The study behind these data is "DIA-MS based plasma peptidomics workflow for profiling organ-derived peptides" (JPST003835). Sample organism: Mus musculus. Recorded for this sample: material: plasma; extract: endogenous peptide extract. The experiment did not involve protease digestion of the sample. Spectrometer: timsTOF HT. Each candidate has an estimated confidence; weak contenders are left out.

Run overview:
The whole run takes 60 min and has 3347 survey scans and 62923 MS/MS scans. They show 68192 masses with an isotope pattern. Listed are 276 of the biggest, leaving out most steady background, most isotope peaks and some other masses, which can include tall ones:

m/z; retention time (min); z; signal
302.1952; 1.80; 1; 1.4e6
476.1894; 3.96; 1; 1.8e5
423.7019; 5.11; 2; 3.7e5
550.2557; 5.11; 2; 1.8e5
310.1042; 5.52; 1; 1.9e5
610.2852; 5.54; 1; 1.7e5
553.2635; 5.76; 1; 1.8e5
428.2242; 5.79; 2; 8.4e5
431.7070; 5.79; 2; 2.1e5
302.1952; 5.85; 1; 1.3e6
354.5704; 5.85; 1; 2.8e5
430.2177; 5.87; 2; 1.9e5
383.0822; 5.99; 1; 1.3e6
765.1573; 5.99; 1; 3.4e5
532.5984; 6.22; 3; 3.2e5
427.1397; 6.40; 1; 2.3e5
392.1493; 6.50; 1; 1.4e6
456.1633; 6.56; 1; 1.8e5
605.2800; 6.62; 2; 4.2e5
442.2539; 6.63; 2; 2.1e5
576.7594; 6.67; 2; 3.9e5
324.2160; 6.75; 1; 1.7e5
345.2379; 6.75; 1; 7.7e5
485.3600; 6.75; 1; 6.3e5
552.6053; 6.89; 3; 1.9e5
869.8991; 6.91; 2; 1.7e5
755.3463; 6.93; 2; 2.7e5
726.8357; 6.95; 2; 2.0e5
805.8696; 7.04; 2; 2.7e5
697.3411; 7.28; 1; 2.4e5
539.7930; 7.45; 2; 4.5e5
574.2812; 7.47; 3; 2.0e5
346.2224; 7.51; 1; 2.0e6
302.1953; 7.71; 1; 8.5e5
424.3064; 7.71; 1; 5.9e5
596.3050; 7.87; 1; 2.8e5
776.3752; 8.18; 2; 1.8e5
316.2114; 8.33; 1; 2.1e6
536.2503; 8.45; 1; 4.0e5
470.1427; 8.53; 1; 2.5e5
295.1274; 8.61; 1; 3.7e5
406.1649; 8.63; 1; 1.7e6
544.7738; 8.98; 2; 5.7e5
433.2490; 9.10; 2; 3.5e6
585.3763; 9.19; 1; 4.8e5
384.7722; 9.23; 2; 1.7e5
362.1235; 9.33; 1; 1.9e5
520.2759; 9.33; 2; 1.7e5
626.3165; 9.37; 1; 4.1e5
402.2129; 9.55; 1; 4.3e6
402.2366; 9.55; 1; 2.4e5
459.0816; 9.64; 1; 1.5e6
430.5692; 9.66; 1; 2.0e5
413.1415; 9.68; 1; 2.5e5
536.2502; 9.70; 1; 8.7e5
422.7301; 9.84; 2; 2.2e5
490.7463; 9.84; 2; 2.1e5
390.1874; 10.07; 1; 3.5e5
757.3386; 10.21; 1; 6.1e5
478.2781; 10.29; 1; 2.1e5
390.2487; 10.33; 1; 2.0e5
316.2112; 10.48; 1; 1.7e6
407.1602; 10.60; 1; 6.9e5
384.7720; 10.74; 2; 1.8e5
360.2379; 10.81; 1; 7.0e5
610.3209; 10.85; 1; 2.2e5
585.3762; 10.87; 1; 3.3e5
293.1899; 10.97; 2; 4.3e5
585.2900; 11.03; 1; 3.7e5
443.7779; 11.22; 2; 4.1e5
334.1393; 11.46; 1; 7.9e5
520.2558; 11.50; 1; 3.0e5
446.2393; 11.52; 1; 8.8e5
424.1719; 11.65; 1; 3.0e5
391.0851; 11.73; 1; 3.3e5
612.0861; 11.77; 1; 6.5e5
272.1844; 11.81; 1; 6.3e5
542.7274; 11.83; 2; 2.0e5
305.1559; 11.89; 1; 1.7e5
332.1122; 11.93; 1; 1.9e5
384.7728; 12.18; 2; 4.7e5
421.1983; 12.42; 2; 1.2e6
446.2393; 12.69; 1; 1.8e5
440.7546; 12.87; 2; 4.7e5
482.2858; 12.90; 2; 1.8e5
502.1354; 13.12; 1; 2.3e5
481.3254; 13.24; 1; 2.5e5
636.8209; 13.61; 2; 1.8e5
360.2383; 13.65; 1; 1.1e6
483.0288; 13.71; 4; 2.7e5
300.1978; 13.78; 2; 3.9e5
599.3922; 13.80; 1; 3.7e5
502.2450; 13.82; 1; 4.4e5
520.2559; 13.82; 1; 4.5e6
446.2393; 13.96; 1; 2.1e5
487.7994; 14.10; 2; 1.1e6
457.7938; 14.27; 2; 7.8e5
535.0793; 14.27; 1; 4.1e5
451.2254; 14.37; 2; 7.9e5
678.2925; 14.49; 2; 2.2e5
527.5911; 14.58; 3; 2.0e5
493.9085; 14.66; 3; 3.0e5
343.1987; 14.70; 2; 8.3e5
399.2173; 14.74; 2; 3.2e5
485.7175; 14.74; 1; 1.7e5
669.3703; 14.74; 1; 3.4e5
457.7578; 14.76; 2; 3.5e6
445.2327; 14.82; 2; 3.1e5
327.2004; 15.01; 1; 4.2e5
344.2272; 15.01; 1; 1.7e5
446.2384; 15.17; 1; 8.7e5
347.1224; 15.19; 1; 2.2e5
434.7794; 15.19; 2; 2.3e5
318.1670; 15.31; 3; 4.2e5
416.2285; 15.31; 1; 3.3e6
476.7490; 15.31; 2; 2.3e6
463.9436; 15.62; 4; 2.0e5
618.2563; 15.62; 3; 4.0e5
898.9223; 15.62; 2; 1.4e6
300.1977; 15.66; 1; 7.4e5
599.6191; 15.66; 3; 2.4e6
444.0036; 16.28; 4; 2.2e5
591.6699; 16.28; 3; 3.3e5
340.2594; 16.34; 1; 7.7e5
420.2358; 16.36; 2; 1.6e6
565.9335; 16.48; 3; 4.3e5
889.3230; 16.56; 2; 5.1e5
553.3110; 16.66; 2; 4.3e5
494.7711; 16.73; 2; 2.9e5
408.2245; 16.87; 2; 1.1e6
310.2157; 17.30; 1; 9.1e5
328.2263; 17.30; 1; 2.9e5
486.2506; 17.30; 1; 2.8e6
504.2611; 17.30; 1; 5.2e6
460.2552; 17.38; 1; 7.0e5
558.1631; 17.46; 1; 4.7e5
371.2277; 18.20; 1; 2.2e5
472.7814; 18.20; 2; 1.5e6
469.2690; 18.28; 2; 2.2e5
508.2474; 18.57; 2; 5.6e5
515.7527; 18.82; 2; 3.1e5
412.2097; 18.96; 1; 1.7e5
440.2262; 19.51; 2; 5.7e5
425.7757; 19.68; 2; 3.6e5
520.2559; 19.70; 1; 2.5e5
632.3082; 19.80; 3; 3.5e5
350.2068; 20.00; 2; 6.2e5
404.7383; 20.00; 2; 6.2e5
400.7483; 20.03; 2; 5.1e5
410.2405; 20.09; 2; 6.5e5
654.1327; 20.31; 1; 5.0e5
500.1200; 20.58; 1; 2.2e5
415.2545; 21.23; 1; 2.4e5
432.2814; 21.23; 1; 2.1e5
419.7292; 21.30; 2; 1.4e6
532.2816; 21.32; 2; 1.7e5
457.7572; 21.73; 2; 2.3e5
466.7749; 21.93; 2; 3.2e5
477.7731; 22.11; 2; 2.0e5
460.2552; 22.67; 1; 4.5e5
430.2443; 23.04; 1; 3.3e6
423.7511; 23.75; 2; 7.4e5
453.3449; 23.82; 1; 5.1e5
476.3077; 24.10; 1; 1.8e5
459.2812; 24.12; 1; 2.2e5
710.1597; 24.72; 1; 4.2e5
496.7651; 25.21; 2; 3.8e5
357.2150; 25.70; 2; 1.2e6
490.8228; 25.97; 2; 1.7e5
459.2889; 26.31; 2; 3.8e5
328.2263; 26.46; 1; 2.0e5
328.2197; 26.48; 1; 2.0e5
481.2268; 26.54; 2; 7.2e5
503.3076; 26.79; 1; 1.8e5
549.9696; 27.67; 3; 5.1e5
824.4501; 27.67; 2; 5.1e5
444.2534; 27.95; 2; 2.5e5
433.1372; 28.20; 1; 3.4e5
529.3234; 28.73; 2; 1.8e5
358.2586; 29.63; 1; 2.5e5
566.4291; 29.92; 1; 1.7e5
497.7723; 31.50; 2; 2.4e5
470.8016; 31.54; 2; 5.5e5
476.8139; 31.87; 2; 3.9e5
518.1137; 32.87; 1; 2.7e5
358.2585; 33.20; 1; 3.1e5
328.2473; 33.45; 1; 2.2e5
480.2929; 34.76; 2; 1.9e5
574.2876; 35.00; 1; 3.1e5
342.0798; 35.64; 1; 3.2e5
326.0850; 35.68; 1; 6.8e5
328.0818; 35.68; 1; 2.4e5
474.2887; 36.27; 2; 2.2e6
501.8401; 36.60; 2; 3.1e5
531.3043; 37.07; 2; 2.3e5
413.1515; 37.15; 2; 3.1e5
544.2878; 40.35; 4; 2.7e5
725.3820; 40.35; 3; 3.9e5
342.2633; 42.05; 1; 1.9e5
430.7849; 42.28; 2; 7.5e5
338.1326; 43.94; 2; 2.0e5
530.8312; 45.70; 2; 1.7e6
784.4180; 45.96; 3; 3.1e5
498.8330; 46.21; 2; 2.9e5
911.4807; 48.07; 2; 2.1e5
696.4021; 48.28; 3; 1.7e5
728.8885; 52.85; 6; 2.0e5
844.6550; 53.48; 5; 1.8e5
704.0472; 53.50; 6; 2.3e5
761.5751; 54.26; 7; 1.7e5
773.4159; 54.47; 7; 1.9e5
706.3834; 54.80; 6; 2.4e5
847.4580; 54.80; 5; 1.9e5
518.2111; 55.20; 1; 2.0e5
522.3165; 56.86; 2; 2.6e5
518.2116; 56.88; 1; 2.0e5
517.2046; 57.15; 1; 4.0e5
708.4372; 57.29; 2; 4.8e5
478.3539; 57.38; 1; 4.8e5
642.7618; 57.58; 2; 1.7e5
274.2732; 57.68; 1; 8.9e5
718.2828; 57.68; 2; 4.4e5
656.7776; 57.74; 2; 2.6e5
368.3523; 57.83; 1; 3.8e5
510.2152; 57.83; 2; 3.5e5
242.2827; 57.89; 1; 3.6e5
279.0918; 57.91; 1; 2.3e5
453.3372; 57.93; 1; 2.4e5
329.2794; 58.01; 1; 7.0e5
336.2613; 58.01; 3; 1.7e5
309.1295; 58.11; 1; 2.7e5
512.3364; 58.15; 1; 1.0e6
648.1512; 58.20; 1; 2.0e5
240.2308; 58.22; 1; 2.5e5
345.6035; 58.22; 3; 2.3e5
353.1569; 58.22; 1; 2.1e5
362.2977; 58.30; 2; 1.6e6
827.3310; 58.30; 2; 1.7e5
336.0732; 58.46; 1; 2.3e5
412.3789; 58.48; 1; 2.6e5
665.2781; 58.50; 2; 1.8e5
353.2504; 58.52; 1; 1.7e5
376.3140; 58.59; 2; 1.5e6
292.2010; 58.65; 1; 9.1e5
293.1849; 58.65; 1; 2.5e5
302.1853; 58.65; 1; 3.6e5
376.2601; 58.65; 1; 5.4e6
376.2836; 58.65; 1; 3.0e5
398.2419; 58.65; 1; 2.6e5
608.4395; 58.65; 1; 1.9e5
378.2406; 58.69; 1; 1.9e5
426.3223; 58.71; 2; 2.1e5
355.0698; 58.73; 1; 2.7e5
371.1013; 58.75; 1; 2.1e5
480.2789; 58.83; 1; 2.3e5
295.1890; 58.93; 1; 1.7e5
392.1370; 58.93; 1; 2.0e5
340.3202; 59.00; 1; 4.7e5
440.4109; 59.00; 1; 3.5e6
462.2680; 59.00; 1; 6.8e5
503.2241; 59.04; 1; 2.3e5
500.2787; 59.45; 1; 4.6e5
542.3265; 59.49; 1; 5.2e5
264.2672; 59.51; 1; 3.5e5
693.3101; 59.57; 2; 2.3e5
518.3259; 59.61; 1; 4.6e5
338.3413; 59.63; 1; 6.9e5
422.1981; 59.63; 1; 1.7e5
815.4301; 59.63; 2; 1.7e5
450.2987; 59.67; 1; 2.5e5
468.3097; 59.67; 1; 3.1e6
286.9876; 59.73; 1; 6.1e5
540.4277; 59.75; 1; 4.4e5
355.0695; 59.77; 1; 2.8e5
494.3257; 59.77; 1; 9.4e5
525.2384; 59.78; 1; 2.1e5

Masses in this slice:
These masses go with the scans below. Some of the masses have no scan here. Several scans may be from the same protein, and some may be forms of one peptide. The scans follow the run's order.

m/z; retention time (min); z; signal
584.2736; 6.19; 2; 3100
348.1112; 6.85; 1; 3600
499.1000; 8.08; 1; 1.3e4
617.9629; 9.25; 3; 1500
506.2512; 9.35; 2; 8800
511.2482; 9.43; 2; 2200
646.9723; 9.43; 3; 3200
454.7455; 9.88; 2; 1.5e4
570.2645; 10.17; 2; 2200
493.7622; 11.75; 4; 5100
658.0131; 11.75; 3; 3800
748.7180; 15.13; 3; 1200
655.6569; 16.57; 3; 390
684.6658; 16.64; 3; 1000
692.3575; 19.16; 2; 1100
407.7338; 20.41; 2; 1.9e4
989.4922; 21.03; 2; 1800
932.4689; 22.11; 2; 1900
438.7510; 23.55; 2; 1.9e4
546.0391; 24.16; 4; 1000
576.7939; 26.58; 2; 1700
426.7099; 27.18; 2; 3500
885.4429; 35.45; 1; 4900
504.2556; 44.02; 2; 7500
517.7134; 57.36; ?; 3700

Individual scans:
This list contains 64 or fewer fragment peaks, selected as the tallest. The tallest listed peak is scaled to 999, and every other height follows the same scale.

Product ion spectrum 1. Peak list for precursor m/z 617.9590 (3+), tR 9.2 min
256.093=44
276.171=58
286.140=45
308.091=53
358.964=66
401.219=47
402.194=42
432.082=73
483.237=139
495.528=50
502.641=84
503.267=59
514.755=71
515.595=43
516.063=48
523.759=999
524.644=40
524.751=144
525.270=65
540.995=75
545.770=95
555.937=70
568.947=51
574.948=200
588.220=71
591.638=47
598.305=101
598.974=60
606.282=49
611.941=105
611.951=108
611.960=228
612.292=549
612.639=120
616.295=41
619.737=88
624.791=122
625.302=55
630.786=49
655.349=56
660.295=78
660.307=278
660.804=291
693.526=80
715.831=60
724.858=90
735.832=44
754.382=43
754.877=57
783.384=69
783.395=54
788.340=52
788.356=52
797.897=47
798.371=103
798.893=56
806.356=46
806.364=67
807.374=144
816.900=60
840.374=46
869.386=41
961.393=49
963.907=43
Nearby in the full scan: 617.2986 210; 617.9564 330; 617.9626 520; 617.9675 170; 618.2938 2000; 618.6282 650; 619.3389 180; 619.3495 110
Possible identities:
- EGAFKASDQREMTPER (90%)
Protein: Extracellular matrix protein 1 (Ecm1, Q61508)
Peaks accounted for:
| m/z | ion |
|---|---|
| 276.17 | internal FK |
| 401.22 | y_3 |
| 514.76 | y_8-H2O++ |
| 523.76 | y_8++ |
| 545.77 | b_10++ |
| 555.94 | y_14+++ |
| 574.95 | y_15+++ |
| 611.96 | prec-H2O+++ |
| 612.29 | prec-NH3+++ |
| 624.79 | y_10++ |
| 660.31 | y_11++ |
| 660.80 | y_11++ isotope |
| 715.83 | y_12-NH3++ |
| 788.36 | b_8-H2O |
| 797.90 | y_13++ |
| 806.36 | b_8 |

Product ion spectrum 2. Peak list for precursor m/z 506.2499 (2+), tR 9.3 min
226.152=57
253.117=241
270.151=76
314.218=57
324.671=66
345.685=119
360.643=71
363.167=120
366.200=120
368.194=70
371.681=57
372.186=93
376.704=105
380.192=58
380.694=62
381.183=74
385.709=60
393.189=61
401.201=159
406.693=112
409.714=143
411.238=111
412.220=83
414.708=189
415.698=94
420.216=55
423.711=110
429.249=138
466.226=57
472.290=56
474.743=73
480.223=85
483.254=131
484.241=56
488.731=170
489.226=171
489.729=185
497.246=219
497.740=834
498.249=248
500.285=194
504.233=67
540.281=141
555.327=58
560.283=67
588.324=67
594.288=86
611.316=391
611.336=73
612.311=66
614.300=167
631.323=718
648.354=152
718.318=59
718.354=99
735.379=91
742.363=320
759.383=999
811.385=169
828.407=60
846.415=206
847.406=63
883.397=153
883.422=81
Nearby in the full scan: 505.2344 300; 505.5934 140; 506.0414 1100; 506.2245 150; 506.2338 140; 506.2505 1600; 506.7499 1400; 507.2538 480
Possible identities:
- KGKDAMQSF (99%)
Protein: WW domain-binding protein 2 (Wbp2, P97765)
Peaks accounted for:
| m/z | ion |
|---|---|
| 253.12 | y_2 |
| 314.22 | b_3 |
| 363.17 | y_3-H2O |
| 371.68 | b_7-NH3++ |
| 372.19 | internal GKDA |
| 380.19 | b_7++ |
| 381.18 | y_3 |
| 411.24 | b_4-H2O |
| 412.22 | b_4-NH3 |
| 414.71 | b_8-H2O++ |
| 423.71 | b_8++ |
| 429.25 | b_4 |
| 472.29 | a_5 |
| 483.25 | b_5-NH3 |
| 497.25 | prec-H2O++ |
| 497.74 | prec-NH3++ |
| 500.29 | b_5 |
| 614.30 | b_6-NH3 |
| 631.32 | b_6 |
| 742.36 | b_7-NH3 |
| 759.38 | b_7 |
| 828.41 | b_8-H2O |
| 846.42 | b_8 |
| 883.40 | y_8 |

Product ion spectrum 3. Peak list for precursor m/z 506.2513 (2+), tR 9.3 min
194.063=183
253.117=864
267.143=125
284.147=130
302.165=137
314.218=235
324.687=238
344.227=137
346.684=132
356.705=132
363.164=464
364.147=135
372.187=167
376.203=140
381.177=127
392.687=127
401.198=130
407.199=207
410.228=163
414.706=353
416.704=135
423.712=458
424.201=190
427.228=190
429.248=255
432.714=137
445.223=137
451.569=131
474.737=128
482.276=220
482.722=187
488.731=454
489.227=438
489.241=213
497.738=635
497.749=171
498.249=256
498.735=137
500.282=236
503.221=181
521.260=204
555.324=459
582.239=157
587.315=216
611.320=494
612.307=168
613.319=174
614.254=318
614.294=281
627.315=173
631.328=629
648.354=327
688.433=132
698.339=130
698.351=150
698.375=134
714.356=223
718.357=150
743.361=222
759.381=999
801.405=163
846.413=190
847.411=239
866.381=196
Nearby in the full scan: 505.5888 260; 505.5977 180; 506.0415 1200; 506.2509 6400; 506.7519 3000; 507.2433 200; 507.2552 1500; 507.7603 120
The same precursor as scan 2 and at about the same time. Recurring here: that scan's b_4, b_5, b_6, b_7, b_8, b_8++, y_2 and y_3.
Possible identities:
- KGKDAMQSF (99%)
Protein: WW domain-binding protein 2 (Wbp2, P97765)
Peaks accounted for:
| m/z | ion |
|---|---|
| 253.12 | y_2 |
| 314.22 | b_3 |
| 363.16 | y_3-H2O |
| 364.15 | y_3-NH3 |
| 372.19 | internal GKDA |
| 381.18 | y_3 |
| 414.71 | b_8-H2O++ |
| 423.71 | b_8++ |
| 429.25 | b_4 |
| 482.28 | b_5-H2O |
| 497.74 | prec-NH3++ |
| 500.28 | b_5 |
| 613.32 | b_6-H2O |
| 614.29 | b_6-NH3 |
| 631.33 | b_6 |
| 759.38 | b_7 |
| 846.41 | b_8 |
| 866.38 | y_8-NH3 |

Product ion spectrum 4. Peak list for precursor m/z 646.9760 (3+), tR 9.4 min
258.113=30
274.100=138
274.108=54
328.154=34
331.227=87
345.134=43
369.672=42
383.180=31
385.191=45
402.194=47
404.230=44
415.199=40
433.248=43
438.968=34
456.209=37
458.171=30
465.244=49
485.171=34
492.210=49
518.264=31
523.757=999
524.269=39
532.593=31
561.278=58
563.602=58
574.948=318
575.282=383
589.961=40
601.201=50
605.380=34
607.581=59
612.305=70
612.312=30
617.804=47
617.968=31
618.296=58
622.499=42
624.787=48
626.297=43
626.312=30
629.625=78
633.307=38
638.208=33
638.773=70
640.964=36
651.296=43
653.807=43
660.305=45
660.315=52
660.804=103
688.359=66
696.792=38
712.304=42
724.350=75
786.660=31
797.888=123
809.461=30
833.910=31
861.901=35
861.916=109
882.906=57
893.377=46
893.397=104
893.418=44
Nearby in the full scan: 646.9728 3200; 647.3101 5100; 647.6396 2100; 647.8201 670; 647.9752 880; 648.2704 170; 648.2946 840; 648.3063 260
Compared with scan 1, the neutral mass is about 87.05 Da heavier. Recurring here: that scan's y_8++, y_10++, y_11++, y_13++ and y_15+++. Shifted by that mass: that scan's b_8 to 893.40 (b_9 here).
Possible identities:
- SEGAFKASDQREMTPER (99%)
Protein: Extracellular matrix protein 1 (Ecm1, Q61508)
Peaks accounted for:
| m/z | ion |
|---|---|
| 328.15 | internal TPE |
| 404.23 | internal GAFK |
| 492.21 | b_5 |
| 523.76 | y_8++ |
| 574.95 | y_15+++ |
| 575.28 | y_15+++ isotope |
| 624.79 | y_10++ |
| 633.31 | y_5 |
| 640.96 | prec-H2O+++ |
| 651.30 | y_11-H2O++ |
| 653.81 | b_12++ |
| 660.31 | y_11++ |
| 724.35 | y_12++ |
| 797.89 | y_13++ |
| 861.92 | y_15++ |
| 882.91 | b_16++ |
| 893.40 | b_9 |

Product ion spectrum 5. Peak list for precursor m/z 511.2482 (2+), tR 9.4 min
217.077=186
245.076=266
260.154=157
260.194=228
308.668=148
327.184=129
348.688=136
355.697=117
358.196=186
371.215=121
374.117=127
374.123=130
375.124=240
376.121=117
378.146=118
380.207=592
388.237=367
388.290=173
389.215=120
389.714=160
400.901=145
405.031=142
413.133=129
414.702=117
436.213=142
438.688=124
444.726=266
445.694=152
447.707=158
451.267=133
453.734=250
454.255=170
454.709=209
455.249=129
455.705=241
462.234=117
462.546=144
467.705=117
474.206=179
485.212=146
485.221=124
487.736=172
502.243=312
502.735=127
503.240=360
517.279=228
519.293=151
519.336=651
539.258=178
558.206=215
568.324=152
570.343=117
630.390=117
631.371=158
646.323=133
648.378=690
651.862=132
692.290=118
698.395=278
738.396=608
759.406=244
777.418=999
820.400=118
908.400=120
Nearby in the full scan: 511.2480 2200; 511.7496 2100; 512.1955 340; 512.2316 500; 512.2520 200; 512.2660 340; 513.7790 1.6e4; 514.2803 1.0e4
Possible identities:
- DEEEMKKL (98%)
Protein: Inter-alpha-trypsin inhibitor heavy chain H1 (Itih1, Q61702)
Peaks accounted for:
| m/z | ion |
|---|---|
| 245.08 | b_2 |
| 260.19 | y_2 |
| 374.12 | b_3 |
| 380.21 | y_6-H2O++ |
| 388.24 | internal MKK |
| 388.29 | y_3 |
| 389.22 | y_6++ |
| 444.73 | y_7-H2O++ |
| 445.69 | b_7++ |
| 453.73 | y_7++ |
| 502.24 | prec-H2O++ |
| 502.74 | prec-NH3++ |
| 517.28 | internal EMKK |
| 519.34 | y_4 |
| 648.38 | y_5 |
| 759.41 | y_6-H2O |
| 777.42 | y_6 |

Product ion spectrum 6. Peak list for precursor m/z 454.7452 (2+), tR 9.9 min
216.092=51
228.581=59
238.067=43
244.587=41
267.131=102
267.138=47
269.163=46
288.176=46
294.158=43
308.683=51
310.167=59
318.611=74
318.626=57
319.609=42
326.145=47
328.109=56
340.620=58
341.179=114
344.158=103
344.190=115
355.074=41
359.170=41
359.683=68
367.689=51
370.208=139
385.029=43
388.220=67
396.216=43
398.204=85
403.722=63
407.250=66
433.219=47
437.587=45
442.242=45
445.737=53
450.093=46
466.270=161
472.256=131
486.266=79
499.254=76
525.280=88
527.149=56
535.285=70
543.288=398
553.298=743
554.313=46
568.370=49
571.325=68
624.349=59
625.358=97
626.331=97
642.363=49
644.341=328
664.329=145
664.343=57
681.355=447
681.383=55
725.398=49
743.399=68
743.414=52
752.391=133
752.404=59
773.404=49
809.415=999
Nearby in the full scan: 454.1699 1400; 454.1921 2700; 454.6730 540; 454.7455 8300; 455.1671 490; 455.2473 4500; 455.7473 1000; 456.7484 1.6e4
Possible identities:
- VGAQSKATF (99%)
Protein: Inter-alpha-trypsin inhibitor heavy chain H1 (Itih1, Q61702)
Peaks accounted for:
| m/z | ion |
|---|---|
| 267.13 | y_2 |
| 341.18 | y_6++ |
| 344.16 | internal GAQS |
| 344.19 | internal QSK |
| 367.69 | y_7-H2O++ |
| 388.22 | internal SKAT |
| 445.74 | prec-H2O++ |
| 466.27 | y_4 |
| 535.29 | y_5-H2O |
| 553.30 | y_5 |
| 571.33 | b_6 |
| 624.35 | b_7-H2O |
| 642.36 | b_7 |
| 664.33 | y_6-NH3 |
| 681.36 | y_6 |
| 725.40 | b_8-H2O |
| 743.40 | b_8 |
| 752.39 | y_7 |
| 809.42 | y_8 |

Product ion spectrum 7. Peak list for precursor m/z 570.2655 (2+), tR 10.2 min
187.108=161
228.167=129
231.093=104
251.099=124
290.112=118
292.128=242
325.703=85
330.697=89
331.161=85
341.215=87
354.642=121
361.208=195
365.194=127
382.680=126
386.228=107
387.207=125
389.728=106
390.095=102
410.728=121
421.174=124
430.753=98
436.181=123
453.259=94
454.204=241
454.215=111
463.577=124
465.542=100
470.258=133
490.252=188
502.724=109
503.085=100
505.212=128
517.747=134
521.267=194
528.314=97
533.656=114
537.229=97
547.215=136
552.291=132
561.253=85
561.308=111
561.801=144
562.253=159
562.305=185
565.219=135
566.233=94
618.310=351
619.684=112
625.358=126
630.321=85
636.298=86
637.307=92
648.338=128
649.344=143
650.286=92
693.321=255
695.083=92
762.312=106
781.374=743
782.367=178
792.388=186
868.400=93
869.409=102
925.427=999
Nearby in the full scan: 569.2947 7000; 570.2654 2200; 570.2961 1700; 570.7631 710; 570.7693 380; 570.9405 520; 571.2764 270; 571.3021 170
Possible identities:
- DVGSYQEKVD (99%)
Protein: Scavenger receptor cysteine-rich domain-containing protein DMBT1 (Dmbt1, Q60997)
Peaks accounted for:
| m/z | ion |
|---|---|
| 187.11 | a_2 |
| 361.21 | y_3 |
| 382.68 | y_6-NH3++ |
| 421.17 | internal YQE |
| 436.18 | internal GSYQ |
| 454.22 | b_8++ |
| 490.25 | y_4 |
| 618.31 | y_5 |
| 650.29 | b_6 |
| 781.37 | y_6 |
| 868.40 | y_7 |
| 869.41 | y_7 isotope |
| 925.43 | y_8 |

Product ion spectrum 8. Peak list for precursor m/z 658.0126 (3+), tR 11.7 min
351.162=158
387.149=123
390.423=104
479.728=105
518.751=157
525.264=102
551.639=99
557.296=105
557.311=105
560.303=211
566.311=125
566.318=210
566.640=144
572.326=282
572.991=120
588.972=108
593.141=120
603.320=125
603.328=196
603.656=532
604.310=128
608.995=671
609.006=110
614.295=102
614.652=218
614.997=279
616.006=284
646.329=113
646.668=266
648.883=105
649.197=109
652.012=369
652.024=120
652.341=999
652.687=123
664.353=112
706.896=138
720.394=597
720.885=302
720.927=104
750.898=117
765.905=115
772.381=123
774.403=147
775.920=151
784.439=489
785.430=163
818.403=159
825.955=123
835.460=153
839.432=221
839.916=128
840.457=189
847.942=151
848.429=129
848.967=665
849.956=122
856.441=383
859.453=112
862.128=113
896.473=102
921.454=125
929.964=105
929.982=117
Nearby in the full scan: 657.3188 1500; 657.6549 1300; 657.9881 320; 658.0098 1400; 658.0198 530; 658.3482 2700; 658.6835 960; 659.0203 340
Possible identities:
- IFGGARPREEVVQKEQE (90%)
Protein: Eukaryotic translation initiation factor 4H (Eif4h, Q9WUK2)
Peaks accounted for:
| m/z | ion |
|---|---|
| 387.15 | y_3-H2O |
| 557.30 | b_10++ |
| 652.01 | prec-H2O+++ |
| 652.34 | prec-NH3+++ |
| 720.39 | b_13++ |
| 775.92 | b_14-NH3++ |
| 784.44 | b_14++ |
| 840.46 | b_15-NH3++ |
| 848.97 | b_15++ |
| 856.44 | y_15++ |
| 859.45 | y_7 |
| 921.45 | y_16-NH3++ |
| 929.98 | y_16++ |

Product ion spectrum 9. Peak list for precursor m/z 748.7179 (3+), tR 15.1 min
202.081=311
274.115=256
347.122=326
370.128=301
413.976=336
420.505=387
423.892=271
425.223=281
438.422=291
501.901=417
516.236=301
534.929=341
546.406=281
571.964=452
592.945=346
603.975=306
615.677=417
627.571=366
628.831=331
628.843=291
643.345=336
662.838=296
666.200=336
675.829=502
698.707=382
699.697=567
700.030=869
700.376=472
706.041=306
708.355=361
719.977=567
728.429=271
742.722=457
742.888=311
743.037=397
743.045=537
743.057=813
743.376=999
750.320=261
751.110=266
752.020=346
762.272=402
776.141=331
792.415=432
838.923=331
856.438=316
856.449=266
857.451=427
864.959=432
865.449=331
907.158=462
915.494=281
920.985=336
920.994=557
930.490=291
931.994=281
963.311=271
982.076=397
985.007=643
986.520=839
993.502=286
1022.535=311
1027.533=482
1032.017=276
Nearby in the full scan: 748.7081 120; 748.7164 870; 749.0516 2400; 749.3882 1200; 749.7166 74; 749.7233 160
Against scan 8, this peptide measures about 272.12 Da heavier. The peaks in common include that scan's y_15++. Moved by the same mass, divided by the ion's charge: that scan's b_13++ to 856.45 (b_16++ here), b_15++ to 985.01 (b_18++ here).
Possible identities:
- NSAIFGGARPREEVVQKEQE (90%)
Protein: Eukaryotic translation initiation factor 4H (Eif4h, Q9WUK2)
Peaks accounted for:
| m/z | ion |
|---|---|
| 202.08 | b_2 |
| 516.24 | b_5-NH3 |
| 628.83 | b_12++ |
| 742.72 | prec-H2O+++ |
| 742.89 | b_14++ |
| 743.05 | prec-NH3+++ |
| 743.38 | prec-NH3+++ isotope |
| 792.42 | b_15++ |
| 856.44 | y_15++ |
| 856.45 | b_16++ |
| 920.99 | y_16-H2O++ |
| 985.01 | b_18++ |
| 986.52 | y_17++ |

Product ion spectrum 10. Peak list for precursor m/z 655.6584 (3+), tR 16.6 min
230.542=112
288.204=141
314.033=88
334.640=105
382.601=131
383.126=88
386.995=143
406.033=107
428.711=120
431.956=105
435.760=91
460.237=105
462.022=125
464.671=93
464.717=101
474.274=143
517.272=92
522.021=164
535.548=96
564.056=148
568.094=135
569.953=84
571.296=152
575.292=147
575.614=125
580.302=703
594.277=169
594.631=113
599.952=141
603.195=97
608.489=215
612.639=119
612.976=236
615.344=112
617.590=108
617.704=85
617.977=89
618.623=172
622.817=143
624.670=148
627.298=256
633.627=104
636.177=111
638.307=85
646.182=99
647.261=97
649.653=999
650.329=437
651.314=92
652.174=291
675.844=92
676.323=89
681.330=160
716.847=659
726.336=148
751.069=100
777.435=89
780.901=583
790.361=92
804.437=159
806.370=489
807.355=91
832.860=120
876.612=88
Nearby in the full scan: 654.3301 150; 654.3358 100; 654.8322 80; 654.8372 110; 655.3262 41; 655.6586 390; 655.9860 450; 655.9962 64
Relative to scan 1, this peptide measures about 113.10 Da heavier. Shared peaks include scan 1's b_8. Shifted by that mass, divided by the ion's charge: scan 1's y_8++ to 580.30 (y_9++ here), y_10++ to 681.33 (y_11++ here), y_11++ to 716.85 (y_12++ here), y_15+++ to 612.64 (y_16+++ here).
Possible identities:
- EGAFKASDQREMTPERL (90%)
Protein: Extracellular matrix protein 1 (Ecm1, Q61508)
Peaks accounted for:
| m/z | ion |
|---|---|
| 288.20 | y_2 |
| 569.95 | y_14+++ |
| 571.30 | y_9-H2O++ |
| 580.30 | y_9++ |
| 612.64 | y_16+++ |
| 612.98 | y_16+++ isotope |
| 615.34 | y_5 |
| 649.65 | prec-H2O+++ |
| 681.33 | y_11++ |
| 716.85 | y_12++ |
| 726.34 | b_13++ |
| 780.90 | y_13++ |
| 806.37 | b_8 |

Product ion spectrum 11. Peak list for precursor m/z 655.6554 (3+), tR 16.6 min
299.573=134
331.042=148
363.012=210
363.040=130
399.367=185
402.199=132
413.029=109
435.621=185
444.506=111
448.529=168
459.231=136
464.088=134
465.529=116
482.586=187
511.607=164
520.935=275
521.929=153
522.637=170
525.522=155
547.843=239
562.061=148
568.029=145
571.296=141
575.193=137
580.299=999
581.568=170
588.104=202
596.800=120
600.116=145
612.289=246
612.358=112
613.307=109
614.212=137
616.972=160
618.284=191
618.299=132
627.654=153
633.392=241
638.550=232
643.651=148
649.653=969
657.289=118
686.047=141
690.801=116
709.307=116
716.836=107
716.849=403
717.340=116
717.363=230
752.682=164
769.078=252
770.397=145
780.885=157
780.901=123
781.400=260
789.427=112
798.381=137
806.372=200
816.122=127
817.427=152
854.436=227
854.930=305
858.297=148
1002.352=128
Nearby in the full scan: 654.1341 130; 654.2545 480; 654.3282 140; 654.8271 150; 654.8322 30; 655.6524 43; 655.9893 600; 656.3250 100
The same precursor as scan 10 and at about the same time. Shared peaks include scan 10's b_8, y_9++, y_12++ and y_13++.
Possible identities:
- EGAFKASDQREMTPERL (90%)
Protein: Extracellular matrix protein 1 (Ecm1, Q61508)
Peaks accounted for:
| m/z | ion |
|---|---|
| 402.20 | internal KASD |
| 571.30 | y_9-H2O++ |
| 580.30 | y_9++ |
| 649.65 | prec-H2O+++ |
| 716.85 | y_12++ |
| 717.34 | b_13-H2O++ |
| 780.90 | y_13++ |
| 806.37 | b_8 |
| 854.44 | y_14++ |

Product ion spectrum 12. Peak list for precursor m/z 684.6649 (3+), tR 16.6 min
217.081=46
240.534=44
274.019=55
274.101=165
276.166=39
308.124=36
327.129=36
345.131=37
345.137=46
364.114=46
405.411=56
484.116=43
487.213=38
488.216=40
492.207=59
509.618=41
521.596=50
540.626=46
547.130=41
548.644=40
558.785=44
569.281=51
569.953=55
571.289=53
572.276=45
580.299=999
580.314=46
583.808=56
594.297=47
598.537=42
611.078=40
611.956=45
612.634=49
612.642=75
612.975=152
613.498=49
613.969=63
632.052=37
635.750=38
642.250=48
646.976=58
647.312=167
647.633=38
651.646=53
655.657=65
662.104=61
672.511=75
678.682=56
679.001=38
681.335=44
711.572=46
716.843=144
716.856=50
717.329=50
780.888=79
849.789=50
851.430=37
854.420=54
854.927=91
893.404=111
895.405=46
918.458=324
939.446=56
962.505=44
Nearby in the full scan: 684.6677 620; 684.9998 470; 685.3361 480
Compared with scan 10, this peptide measures about 87.02 Da heavier. Shared peaks include that scan's y_9++, y_11++, y_12++, y_13++ and y_16+++. Shifted by that mass: that scan's b_8 to 893.40 (b_9 here).
Possible identities:
- SEGAFKASDQREMTPERL (90%)
Protein: Extracellular matrix protein 1 (Ecm1, Q61508)
Peaks accounted for:
| m/z | ion |
|---|---|
| 217.08 | b_2 |
| 274.10 | b_3 |
| 327.13 | b_4-H2O |
| 345.14 | b_4 |
| 492.21 | b_5 |
| 571.29 | y_9-H2O++ |
| 580.30 | y_9++ |
| 612.63 | y_16+++ |
| 679.00 | prec-NH3+++ |
| 681.34 | y_11++ |
| 716.84 | y_12++ |
| 780.89 | y_13++ |
| 854.42 | y_14++ |
| 854.93 | y_14++ isotope |
| 893.40 | b_9 |
| 918.46 | y_16++ |

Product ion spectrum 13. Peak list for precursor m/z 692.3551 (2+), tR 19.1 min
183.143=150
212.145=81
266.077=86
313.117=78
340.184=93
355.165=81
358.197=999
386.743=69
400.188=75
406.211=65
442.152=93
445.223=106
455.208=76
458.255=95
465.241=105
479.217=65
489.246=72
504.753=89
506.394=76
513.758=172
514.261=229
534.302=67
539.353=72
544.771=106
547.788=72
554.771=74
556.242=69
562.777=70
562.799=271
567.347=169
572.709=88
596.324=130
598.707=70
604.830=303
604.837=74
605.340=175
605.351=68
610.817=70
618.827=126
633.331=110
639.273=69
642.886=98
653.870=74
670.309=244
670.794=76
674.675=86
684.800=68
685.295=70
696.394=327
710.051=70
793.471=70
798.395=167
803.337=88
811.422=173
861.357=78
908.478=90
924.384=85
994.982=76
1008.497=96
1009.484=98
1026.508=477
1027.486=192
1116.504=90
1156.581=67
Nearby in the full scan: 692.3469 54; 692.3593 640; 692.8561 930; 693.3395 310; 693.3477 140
Possible identities:
- IDKPLEDSQPLE (95%)
Protein: Inter-alpha-trypsin inhibitor heavy chain H1 (Itih1, Q61702)
Peaks accounted for:
| m/z | ion |
|---|---|
| 340.18 | b_3-NH3 |
| 358.20 | y_3 |
| 406.21 | b_7++ |
| 504.75 | b_9-H2O++ |
| 513.76 | b_9++ |
| 539.35 | a_5 |
| 567.35 | b_5 |
| 618.83 | b_11++ |
| 670.31 | y_6-H2O |
| 696.39 | b_6 |
| 811.42 | b_7 |
| 1008.50 | b_9-H2O |
| 1009.48 | b_9-NH3 |
| 1026.51 | b_9 |
| 1027.49 | y_9 |

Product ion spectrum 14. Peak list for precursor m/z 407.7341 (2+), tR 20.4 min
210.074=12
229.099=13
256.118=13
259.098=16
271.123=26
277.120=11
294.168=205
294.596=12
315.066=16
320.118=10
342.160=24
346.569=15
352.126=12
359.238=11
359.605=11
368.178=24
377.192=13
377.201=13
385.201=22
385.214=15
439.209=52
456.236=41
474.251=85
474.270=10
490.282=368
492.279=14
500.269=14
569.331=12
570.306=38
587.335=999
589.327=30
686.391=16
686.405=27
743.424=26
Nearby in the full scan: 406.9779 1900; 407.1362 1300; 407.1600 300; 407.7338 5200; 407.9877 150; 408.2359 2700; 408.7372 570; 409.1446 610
Possible identities:
- AGVPMRAL (99%)
Protein: Exosome complex component RRP46 (Exosc5, Q9CRA8)
Peaks accounted for:
| m/z | ion |
|---|---|
| 229.10 | internal PM |
| 294.17 | y_5++ |
| 359.24 | y_3 |
| 385.20 | internal PMR |
| 456.24 | b_5 |
| 490.28 | y_4 |
| 570.31 | y_5-NH3 |
| 587.34 | y_5 |
| 686.41 | y_6 |
| 743.42 | y_7 |

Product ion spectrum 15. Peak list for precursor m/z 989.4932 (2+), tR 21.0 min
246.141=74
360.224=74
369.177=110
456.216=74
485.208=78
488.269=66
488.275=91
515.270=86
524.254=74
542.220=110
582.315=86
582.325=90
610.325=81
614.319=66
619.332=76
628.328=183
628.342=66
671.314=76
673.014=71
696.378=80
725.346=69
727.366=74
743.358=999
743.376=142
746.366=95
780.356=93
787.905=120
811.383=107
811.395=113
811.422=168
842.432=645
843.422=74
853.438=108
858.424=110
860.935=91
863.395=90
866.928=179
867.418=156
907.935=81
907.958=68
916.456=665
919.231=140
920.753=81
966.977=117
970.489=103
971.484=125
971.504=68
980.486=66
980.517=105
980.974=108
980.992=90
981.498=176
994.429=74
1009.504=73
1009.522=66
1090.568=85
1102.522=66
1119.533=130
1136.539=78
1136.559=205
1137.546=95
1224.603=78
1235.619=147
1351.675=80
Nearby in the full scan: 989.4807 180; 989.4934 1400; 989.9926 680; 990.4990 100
Possible identities:
- EQKEIDPPAQPQEEIVQ (99%)
Protein: Extracellular matrix protein 1 (Ecm1, Q61508)
Peaks accounted for:
| m/z | ion |
|---|---|
| 246.14 | y_2 |
| 369.18 | b_3-NH3 |
| 488.27 | y_4 |
| 610.33 | b_5-H2O |
| 628.33 | b_5 |
| 725.35 | b_6-H2O |
| 727.37 | y_6-H2O |
| 743.36 | b_6 |
| 842.43 | y_7 |
| 858.42 | b_15-NH3++ |
| 860.94 | y_15++ |
| 866.93 | b_15++ |
| 907.94 | b_16-NH3++ |
| 916.46 | b_16++ |
| 970.49 | y_8 |
| 971.48 | y_8 isotope |
| 980.49 | prec-H2O++ |
| 980.97 | prec-NH3++ |
| 980.99 | prec-H2O++ isotope |
| 981.50 | prec-H2O++ 2nd isotope |
| 1119.53 | b_10-NH3 |
| 1136.56 | b_10 |
| 1235.62 | y_11 |

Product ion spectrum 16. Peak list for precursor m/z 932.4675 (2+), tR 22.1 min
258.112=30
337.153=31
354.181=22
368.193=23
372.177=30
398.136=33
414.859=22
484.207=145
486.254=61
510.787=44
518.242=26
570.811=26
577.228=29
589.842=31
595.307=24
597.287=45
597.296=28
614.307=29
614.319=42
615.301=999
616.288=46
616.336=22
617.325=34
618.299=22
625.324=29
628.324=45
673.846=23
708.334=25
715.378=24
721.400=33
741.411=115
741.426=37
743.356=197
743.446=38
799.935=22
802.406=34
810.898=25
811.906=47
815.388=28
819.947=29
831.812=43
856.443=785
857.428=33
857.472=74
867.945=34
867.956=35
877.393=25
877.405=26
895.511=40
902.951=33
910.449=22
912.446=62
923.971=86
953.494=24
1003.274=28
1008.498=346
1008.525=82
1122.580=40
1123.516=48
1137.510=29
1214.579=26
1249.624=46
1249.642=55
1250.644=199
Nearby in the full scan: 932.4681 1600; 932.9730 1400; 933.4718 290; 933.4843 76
Possible identities:
- IEQKEIDPPAQPQEEI (99%)
Protein: Extracellular matrix protein 1 (Ecm1, Q61508)
Peaks accounted for:
| m/z | ion |
|---|---|
| 372.18 | y_3-H2O |
| 484.21 | internal PQEE |
| 486.25 | internal KEID |
| 518.24 | y_4 |
| 597.29 | y_5-H2O |
| 615.30 | y_5 |
| 625.32 | b_11++ |
| 628.32 | b_5 |
| 673.85 | b_12++ |
| 741.41 | b_6 |
| 743.36 | y_6 |
| 802.41 | b_14++ |
| 856.44 | b_7 |
| 923.97 | prec-NH3++ |
| 953.49 | b_8 |
| 1008.50 | y_9 |
| 1123.52 | y_10 |
| 1249.64 | b_11 |

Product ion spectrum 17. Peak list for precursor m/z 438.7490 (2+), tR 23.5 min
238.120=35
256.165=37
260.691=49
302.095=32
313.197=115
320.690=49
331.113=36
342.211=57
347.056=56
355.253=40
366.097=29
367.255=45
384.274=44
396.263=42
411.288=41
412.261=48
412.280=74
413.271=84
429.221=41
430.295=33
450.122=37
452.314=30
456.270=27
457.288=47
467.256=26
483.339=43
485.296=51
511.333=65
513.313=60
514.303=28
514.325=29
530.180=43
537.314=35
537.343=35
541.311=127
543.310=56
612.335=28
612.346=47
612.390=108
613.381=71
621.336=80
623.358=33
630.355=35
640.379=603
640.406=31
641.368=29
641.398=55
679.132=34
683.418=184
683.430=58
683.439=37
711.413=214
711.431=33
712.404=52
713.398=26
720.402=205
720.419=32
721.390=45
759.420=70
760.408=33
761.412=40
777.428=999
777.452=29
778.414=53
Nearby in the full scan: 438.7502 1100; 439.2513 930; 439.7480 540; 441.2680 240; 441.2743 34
Possible identities:
- VGVRVEAF (99%)
Protein: Acetyl-coenzyme A thioesterase (Acot12, Q9DBK0)
Peaks accounted for:
| m/z | ion |
|---|---|
| 256.17 | b_3 |
| 313.20 | internal GVR |
| 320.69 | b_6++ |
| 412.26 | b_4 |
| 483.34 | a_5 |
| 511.33 | b_5 |
| 621.34 | y_5 |
| 623.36 | b_6-NH3 |
| 640.38 | b_6 |
| 683.42 | a_7 |
| 711.41 | b_7 |
| 720.40 | y_6 |
| 759.42 | y_7-H2O |
| 760.41 | y_7-NH3 |
| 777.43 | y_7 |

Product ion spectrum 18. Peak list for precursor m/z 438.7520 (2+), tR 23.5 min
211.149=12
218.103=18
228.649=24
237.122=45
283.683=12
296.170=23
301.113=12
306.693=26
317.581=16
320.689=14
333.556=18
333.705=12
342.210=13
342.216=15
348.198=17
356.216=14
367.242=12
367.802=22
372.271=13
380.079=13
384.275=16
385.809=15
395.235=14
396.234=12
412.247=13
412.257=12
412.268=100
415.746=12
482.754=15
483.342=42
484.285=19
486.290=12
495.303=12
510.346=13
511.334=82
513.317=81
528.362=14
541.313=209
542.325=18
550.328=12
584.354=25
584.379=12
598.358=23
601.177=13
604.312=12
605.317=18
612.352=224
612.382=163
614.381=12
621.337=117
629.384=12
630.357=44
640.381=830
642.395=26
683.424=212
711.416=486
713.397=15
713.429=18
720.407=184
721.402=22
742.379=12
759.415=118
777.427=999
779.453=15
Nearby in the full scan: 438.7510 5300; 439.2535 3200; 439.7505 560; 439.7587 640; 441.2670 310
Same precursor as scan 17 and at about the same time. Shared peaks include scan 17's b_4, b_5, b_6, b_6++, b_7, y_5, y_6 and y_7.
Possible identities:
- VGVRVEAF (99%)
Protein: Acetyl-coenzyme A thioesterase (Acot12, Q9DBK0)
Peaks accounted for:
| m/z | ion |
|---|---|
| 237.12 | y_2 |
| 320.69 | b_6++ |
| 356.22 | b_7++ |
| 384.28 | a_4 |
| 395.24 | b_4-NH3 |
| 412.27 | b_4 |
| 483.34 | a_5 |
| 484.29 | internal VRVE |
| 511.33 | b_5 |
| 604.31 | y_5-NH3 |
| 612.38 | a_6 |
| 621.34 | y_5 |
| 640.38 | b_6 |
| 683.42 | a_7 |
| 711.42 | b_7 |
| 720.41 | y_6 |
| 759.42 | y_7-H2O |
| 777.43 | y_7 |

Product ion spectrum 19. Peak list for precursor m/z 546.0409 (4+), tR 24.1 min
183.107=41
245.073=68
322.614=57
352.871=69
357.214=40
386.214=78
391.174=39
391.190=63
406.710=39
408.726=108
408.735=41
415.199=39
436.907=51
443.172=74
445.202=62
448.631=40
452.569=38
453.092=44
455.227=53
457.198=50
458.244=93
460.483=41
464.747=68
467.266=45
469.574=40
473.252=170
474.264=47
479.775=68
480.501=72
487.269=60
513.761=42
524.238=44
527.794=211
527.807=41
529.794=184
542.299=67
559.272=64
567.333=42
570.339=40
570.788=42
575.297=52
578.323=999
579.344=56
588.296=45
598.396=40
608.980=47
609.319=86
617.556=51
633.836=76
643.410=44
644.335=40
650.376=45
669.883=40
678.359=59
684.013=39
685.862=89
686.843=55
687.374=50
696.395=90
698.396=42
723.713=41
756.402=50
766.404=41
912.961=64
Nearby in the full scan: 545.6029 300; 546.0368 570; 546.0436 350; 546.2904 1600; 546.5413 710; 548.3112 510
Possible identities:
- IDKPLEDSQPLEMVGPRRT (90%)
Protein: Inter-alpha-trypsin inhibitor heavy chain H1 (Itih1, Q61702)
Peaks accounted for:
| m/z | ion |
|---|---|
| 357.21 | b_3 |
| 408.73 | y_7++ |
| 473.25 | y_8++ |
| 513.76 | b_9++ |
| 529.79 | y_9++ |
| 578.32 | y_10++ |
| 608.98 | y_16+++ |
| 609.32 | y_16+++ isotope |
| 633.84 | y_11-NH3++ |
| 685.86 | y_12++ |
| 696.40 | b_6 |
| 912.96 | y_16++ |

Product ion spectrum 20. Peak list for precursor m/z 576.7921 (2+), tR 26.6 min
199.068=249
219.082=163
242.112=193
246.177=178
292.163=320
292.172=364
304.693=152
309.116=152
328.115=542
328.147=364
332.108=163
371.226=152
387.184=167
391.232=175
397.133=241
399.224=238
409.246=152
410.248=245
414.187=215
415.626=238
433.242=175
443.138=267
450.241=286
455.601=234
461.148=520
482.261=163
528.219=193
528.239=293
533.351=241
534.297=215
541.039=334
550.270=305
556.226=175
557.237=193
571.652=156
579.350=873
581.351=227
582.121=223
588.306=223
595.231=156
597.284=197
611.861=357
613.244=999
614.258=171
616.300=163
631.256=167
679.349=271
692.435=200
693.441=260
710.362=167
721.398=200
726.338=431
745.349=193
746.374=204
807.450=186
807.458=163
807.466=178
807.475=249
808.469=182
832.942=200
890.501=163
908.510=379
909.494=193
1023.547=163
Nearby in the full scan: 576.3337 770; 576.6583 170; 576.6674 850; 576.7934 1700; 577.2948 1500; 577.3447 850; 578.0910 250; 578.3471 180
Possible identities:
- EDTDLGLYKV (99%)
Protein: E3 ubiquitin-protein ligase UHRF1 (Uhrf1, Q8VDF2)
Peaks accounted for:
| m/z | ion |
|---|---|
| 246.18 | y_2 |
| 328.12 | b_3-H2O |
| 332.11 | internal DTD |
| 391.23 | y_3-H2O |
| 399.22 | internal DLGL |
| 409.25 | y_3 |
| 443.14 | b_4-H2O |
| 461.15 | b_4 |
| 556.23 | b_5-H2O |
| 579.35 | y_5 |
| 613.24 | b_6-H2O |
| 631.26 | b_6 |
| 692.44 | y_6 |
| 726.34 | b_7-H2O |
| 807.46 | y_7 |
| 890.50 | y_8-H2O |
| 908.51 | y_8 |
| 1023.55 | y_9 |

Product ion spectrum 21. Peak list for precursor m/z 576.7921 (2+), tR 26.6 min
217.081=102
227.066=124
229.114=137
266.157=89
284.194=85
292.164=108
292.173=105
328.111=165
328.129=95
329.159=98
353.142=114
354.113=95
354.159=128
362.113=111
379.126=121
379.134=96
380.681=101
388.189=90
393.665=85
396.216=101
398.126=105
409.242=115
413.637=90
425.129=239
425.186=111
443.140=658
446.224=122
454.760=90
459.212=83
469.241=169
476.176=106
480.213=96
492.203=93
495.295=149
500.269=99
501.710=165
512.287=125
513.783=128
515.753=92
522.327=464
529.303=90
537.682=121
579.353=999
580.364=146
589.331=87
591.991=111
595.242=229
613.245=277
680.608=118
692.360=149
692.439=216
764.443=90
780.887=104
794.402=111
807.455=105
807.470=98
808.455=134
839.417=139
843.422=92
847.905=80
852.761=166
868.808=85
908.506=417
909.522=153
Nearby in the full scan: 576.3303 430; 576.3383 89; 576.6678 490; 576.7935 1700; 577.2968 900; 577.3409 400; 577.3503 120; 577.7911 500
The same precursor as scan 20 and at about the same time. The peaks in common include that scan's y_3, y_5, y_6, y_7 and y_8.
Possible identities:
- EDTDLGLYKV (99%)
Protein: E3 ubiquitin-protein ligase UHRF1 (Uhrf1, Q8VDF2)
Peaks accounted for:
| m/z | ion |
|---|---|
| 217.08 | a_2 |
| 227.07 | b_2-H2O |
| 284.19 | internal LGL |
| 328.11 | b_3-H2O |
| 409.24 | y_3 |
| 443.14 | b_4-H2O |
| 454.76 | y_8++ |
| 522.33 | y_4 |
| 579.35 | y_5 |
| 613.25 | b_6-H2O |
| 692.44 | y_6 |
| 807.46 | y_7 |
| 908.51 | y_8 |

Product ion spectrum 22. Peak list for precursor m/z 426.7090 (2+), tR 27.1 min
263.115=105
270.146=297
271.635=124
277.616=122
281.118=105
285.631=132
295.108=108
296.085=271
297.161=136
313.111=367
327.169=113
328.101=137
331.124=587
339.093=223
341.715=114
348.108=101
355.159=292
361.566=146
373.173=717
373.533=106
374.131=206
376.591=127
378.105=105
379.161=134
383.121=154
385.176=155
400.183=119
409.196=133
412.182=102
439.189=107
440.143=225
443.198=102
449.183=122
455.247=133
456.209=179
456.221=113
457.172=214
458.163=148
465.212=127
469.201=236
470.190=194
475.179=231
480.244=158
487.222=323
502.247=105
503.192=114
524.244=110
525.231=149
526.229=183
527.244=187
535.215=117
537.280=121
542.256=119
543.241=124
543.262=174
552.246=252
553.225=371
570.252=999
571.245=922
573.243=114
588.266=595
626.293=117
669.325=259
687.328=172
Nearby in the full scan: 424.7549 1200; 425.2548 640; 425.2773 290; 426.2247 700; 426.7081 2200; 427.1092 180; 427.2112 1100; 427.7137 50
Possible identities:
- SGIDNTVF (90%)
Protein: Nuclear pore complex protein Nup153 (Nup153, E9Q3G8)
Peaks accounted for:
| m/z | ion |
|---|---|
| 331.12 | internal DNT |
| 355.16 | b_4-H2O |
| 373.17 | b_4 |
| 400.18 | internal GIDN |
| 469.20 | b_5-H2O |
| 470.19 | b_5-NH3 |
| 480.24 | y_4 |
| 487.22 | b_5 |
| 570.25 | b_6-H2O |
| 571.25 | b_6-NH3 |
| 588.27 | b_6 |
| 669.33 | b_7-H2O |
| 687.33 | b_7 |

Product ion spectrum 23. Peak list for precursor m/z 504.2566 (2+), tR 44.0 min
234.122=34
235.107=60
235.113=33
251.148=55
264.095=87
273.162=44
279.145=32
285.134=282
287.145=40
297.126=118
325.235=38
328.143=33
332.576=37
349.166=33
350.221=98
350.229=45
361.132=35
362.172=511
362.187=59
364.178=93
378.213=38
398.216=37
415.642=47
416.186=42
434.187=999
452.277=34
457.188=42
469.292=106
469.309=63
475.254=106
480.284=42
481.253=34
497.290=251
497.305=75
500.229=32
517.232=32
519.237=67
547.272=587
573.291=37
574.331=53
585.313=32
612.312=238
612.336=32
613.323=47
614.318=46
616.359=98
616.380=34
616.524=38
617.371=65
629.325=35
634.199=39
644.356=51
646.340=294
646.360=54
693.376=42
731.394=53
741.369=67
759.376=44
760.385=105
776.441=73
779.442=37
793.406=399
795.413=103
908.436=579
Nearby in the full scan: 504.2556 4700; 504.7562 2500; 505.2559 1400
Possible identities:
- VDFVIHFM (99%)
Protein: Actin-related protein 2/3 complex subunit 4 (Arpc4, P59999)
Peaks accounted for:
| m/z | ion |
|---|---|
| 285.13 | internal HF |
| 297.13 | y_2 |
| 350.22 | internal VIH |
| 362.17 | b_3 |
| 434.19 | y_3 |
| 475.25 | internal DFVI |
| 497.29 | internal FVIH |
| 547.27 | y_4 |
| 574.33 | b_5 |
| 646.34 | y_5 |
| 693.38 | b_6-H2O |
| 793.41 | y_6 |
| 908.44 | y_7 |

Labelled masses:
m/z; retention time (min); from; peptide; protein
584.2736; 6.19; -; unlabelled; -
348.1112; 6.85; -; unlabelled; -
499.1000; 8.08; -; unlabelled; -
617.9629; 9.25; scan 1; EGAFKASDQREMTPER; Ecm1
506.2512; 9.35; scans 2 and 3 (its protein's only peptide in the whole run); KGKDAMQSF; Wbp2 (rests on one peptide)
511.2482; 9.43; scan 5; DEEEMKKL; Itih1
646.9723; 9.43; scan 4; SEGAFKASDQREMTPER; Ecm1
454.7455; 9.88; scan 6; VGAQSKATF; Itih1
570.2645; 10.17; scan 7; DVGSYQEKVD; Dmbt1
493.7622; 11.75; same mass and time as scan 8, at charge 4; IFGGARPREEVVQKEQE; Eif4h
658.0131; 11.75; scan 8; IFGGARPREEVVQKEQE; Eif4h
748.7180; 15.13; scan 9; NSAIFGGARPREEVVQKEQE; Eif4h
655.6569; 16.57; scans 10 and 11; EGAFKASDQREMTPERL; Ecm1
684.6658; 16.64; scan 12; SEGAFKASDQREMTPERL; Ecm1
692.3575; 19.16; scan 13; IDKPLEDSQPLE; Itih1
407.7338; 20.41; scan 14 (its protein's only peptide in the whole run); AGVPMRAL; Exosc5 (rests on one peptide)
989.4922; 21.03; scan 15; EQKEIDPPAQPQEEIVQ; Ecm1
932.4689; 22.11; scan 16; IEQKEIDPPAQPQEEI; Ecm1
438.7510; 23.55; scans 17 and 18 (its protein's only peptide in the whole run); VGVRVEAF; Acot12 (rests on one peptide)
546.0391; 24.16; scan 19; IDKPLEDSQPLEMVGPRRT; Itih1
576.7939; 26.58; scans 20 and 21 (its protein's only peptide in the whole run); EDTDLGLYKV; Uhrf1 (rests on one peptide)
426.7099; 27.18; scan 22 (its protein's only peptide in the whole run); SGIDNTVF; Nup153 (rests on one peptide)
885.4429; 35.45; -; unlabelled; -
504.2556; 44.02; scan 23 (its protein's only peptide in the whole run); VDFVIHFM; Arpc4 (rests on one peptide)
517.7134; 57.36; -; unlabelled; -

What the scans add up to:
- Scans 1, 4, 10, 11, 12, 15 and 16: 6 peptides of Extracellular matrix protein 1 (Ecm1, Q61508). These scans cover residues 21-38 and 129-146 of its 559 residues.
- Scans 5, 6, 13 and 19: 4 peptides of Inter-alpha-trypsin inhibitor heavy chain H1 (Itih1, Q61702). These scans cover residues 149-157, 540-547 and 621-639 of its 907 residues.
- Scans 8 and 9: 2 peptides of Eukaryotic translation initiation factor 4H (Eif4h, Q9WUK2). These scans cover residues 229-248 of its 248 residues.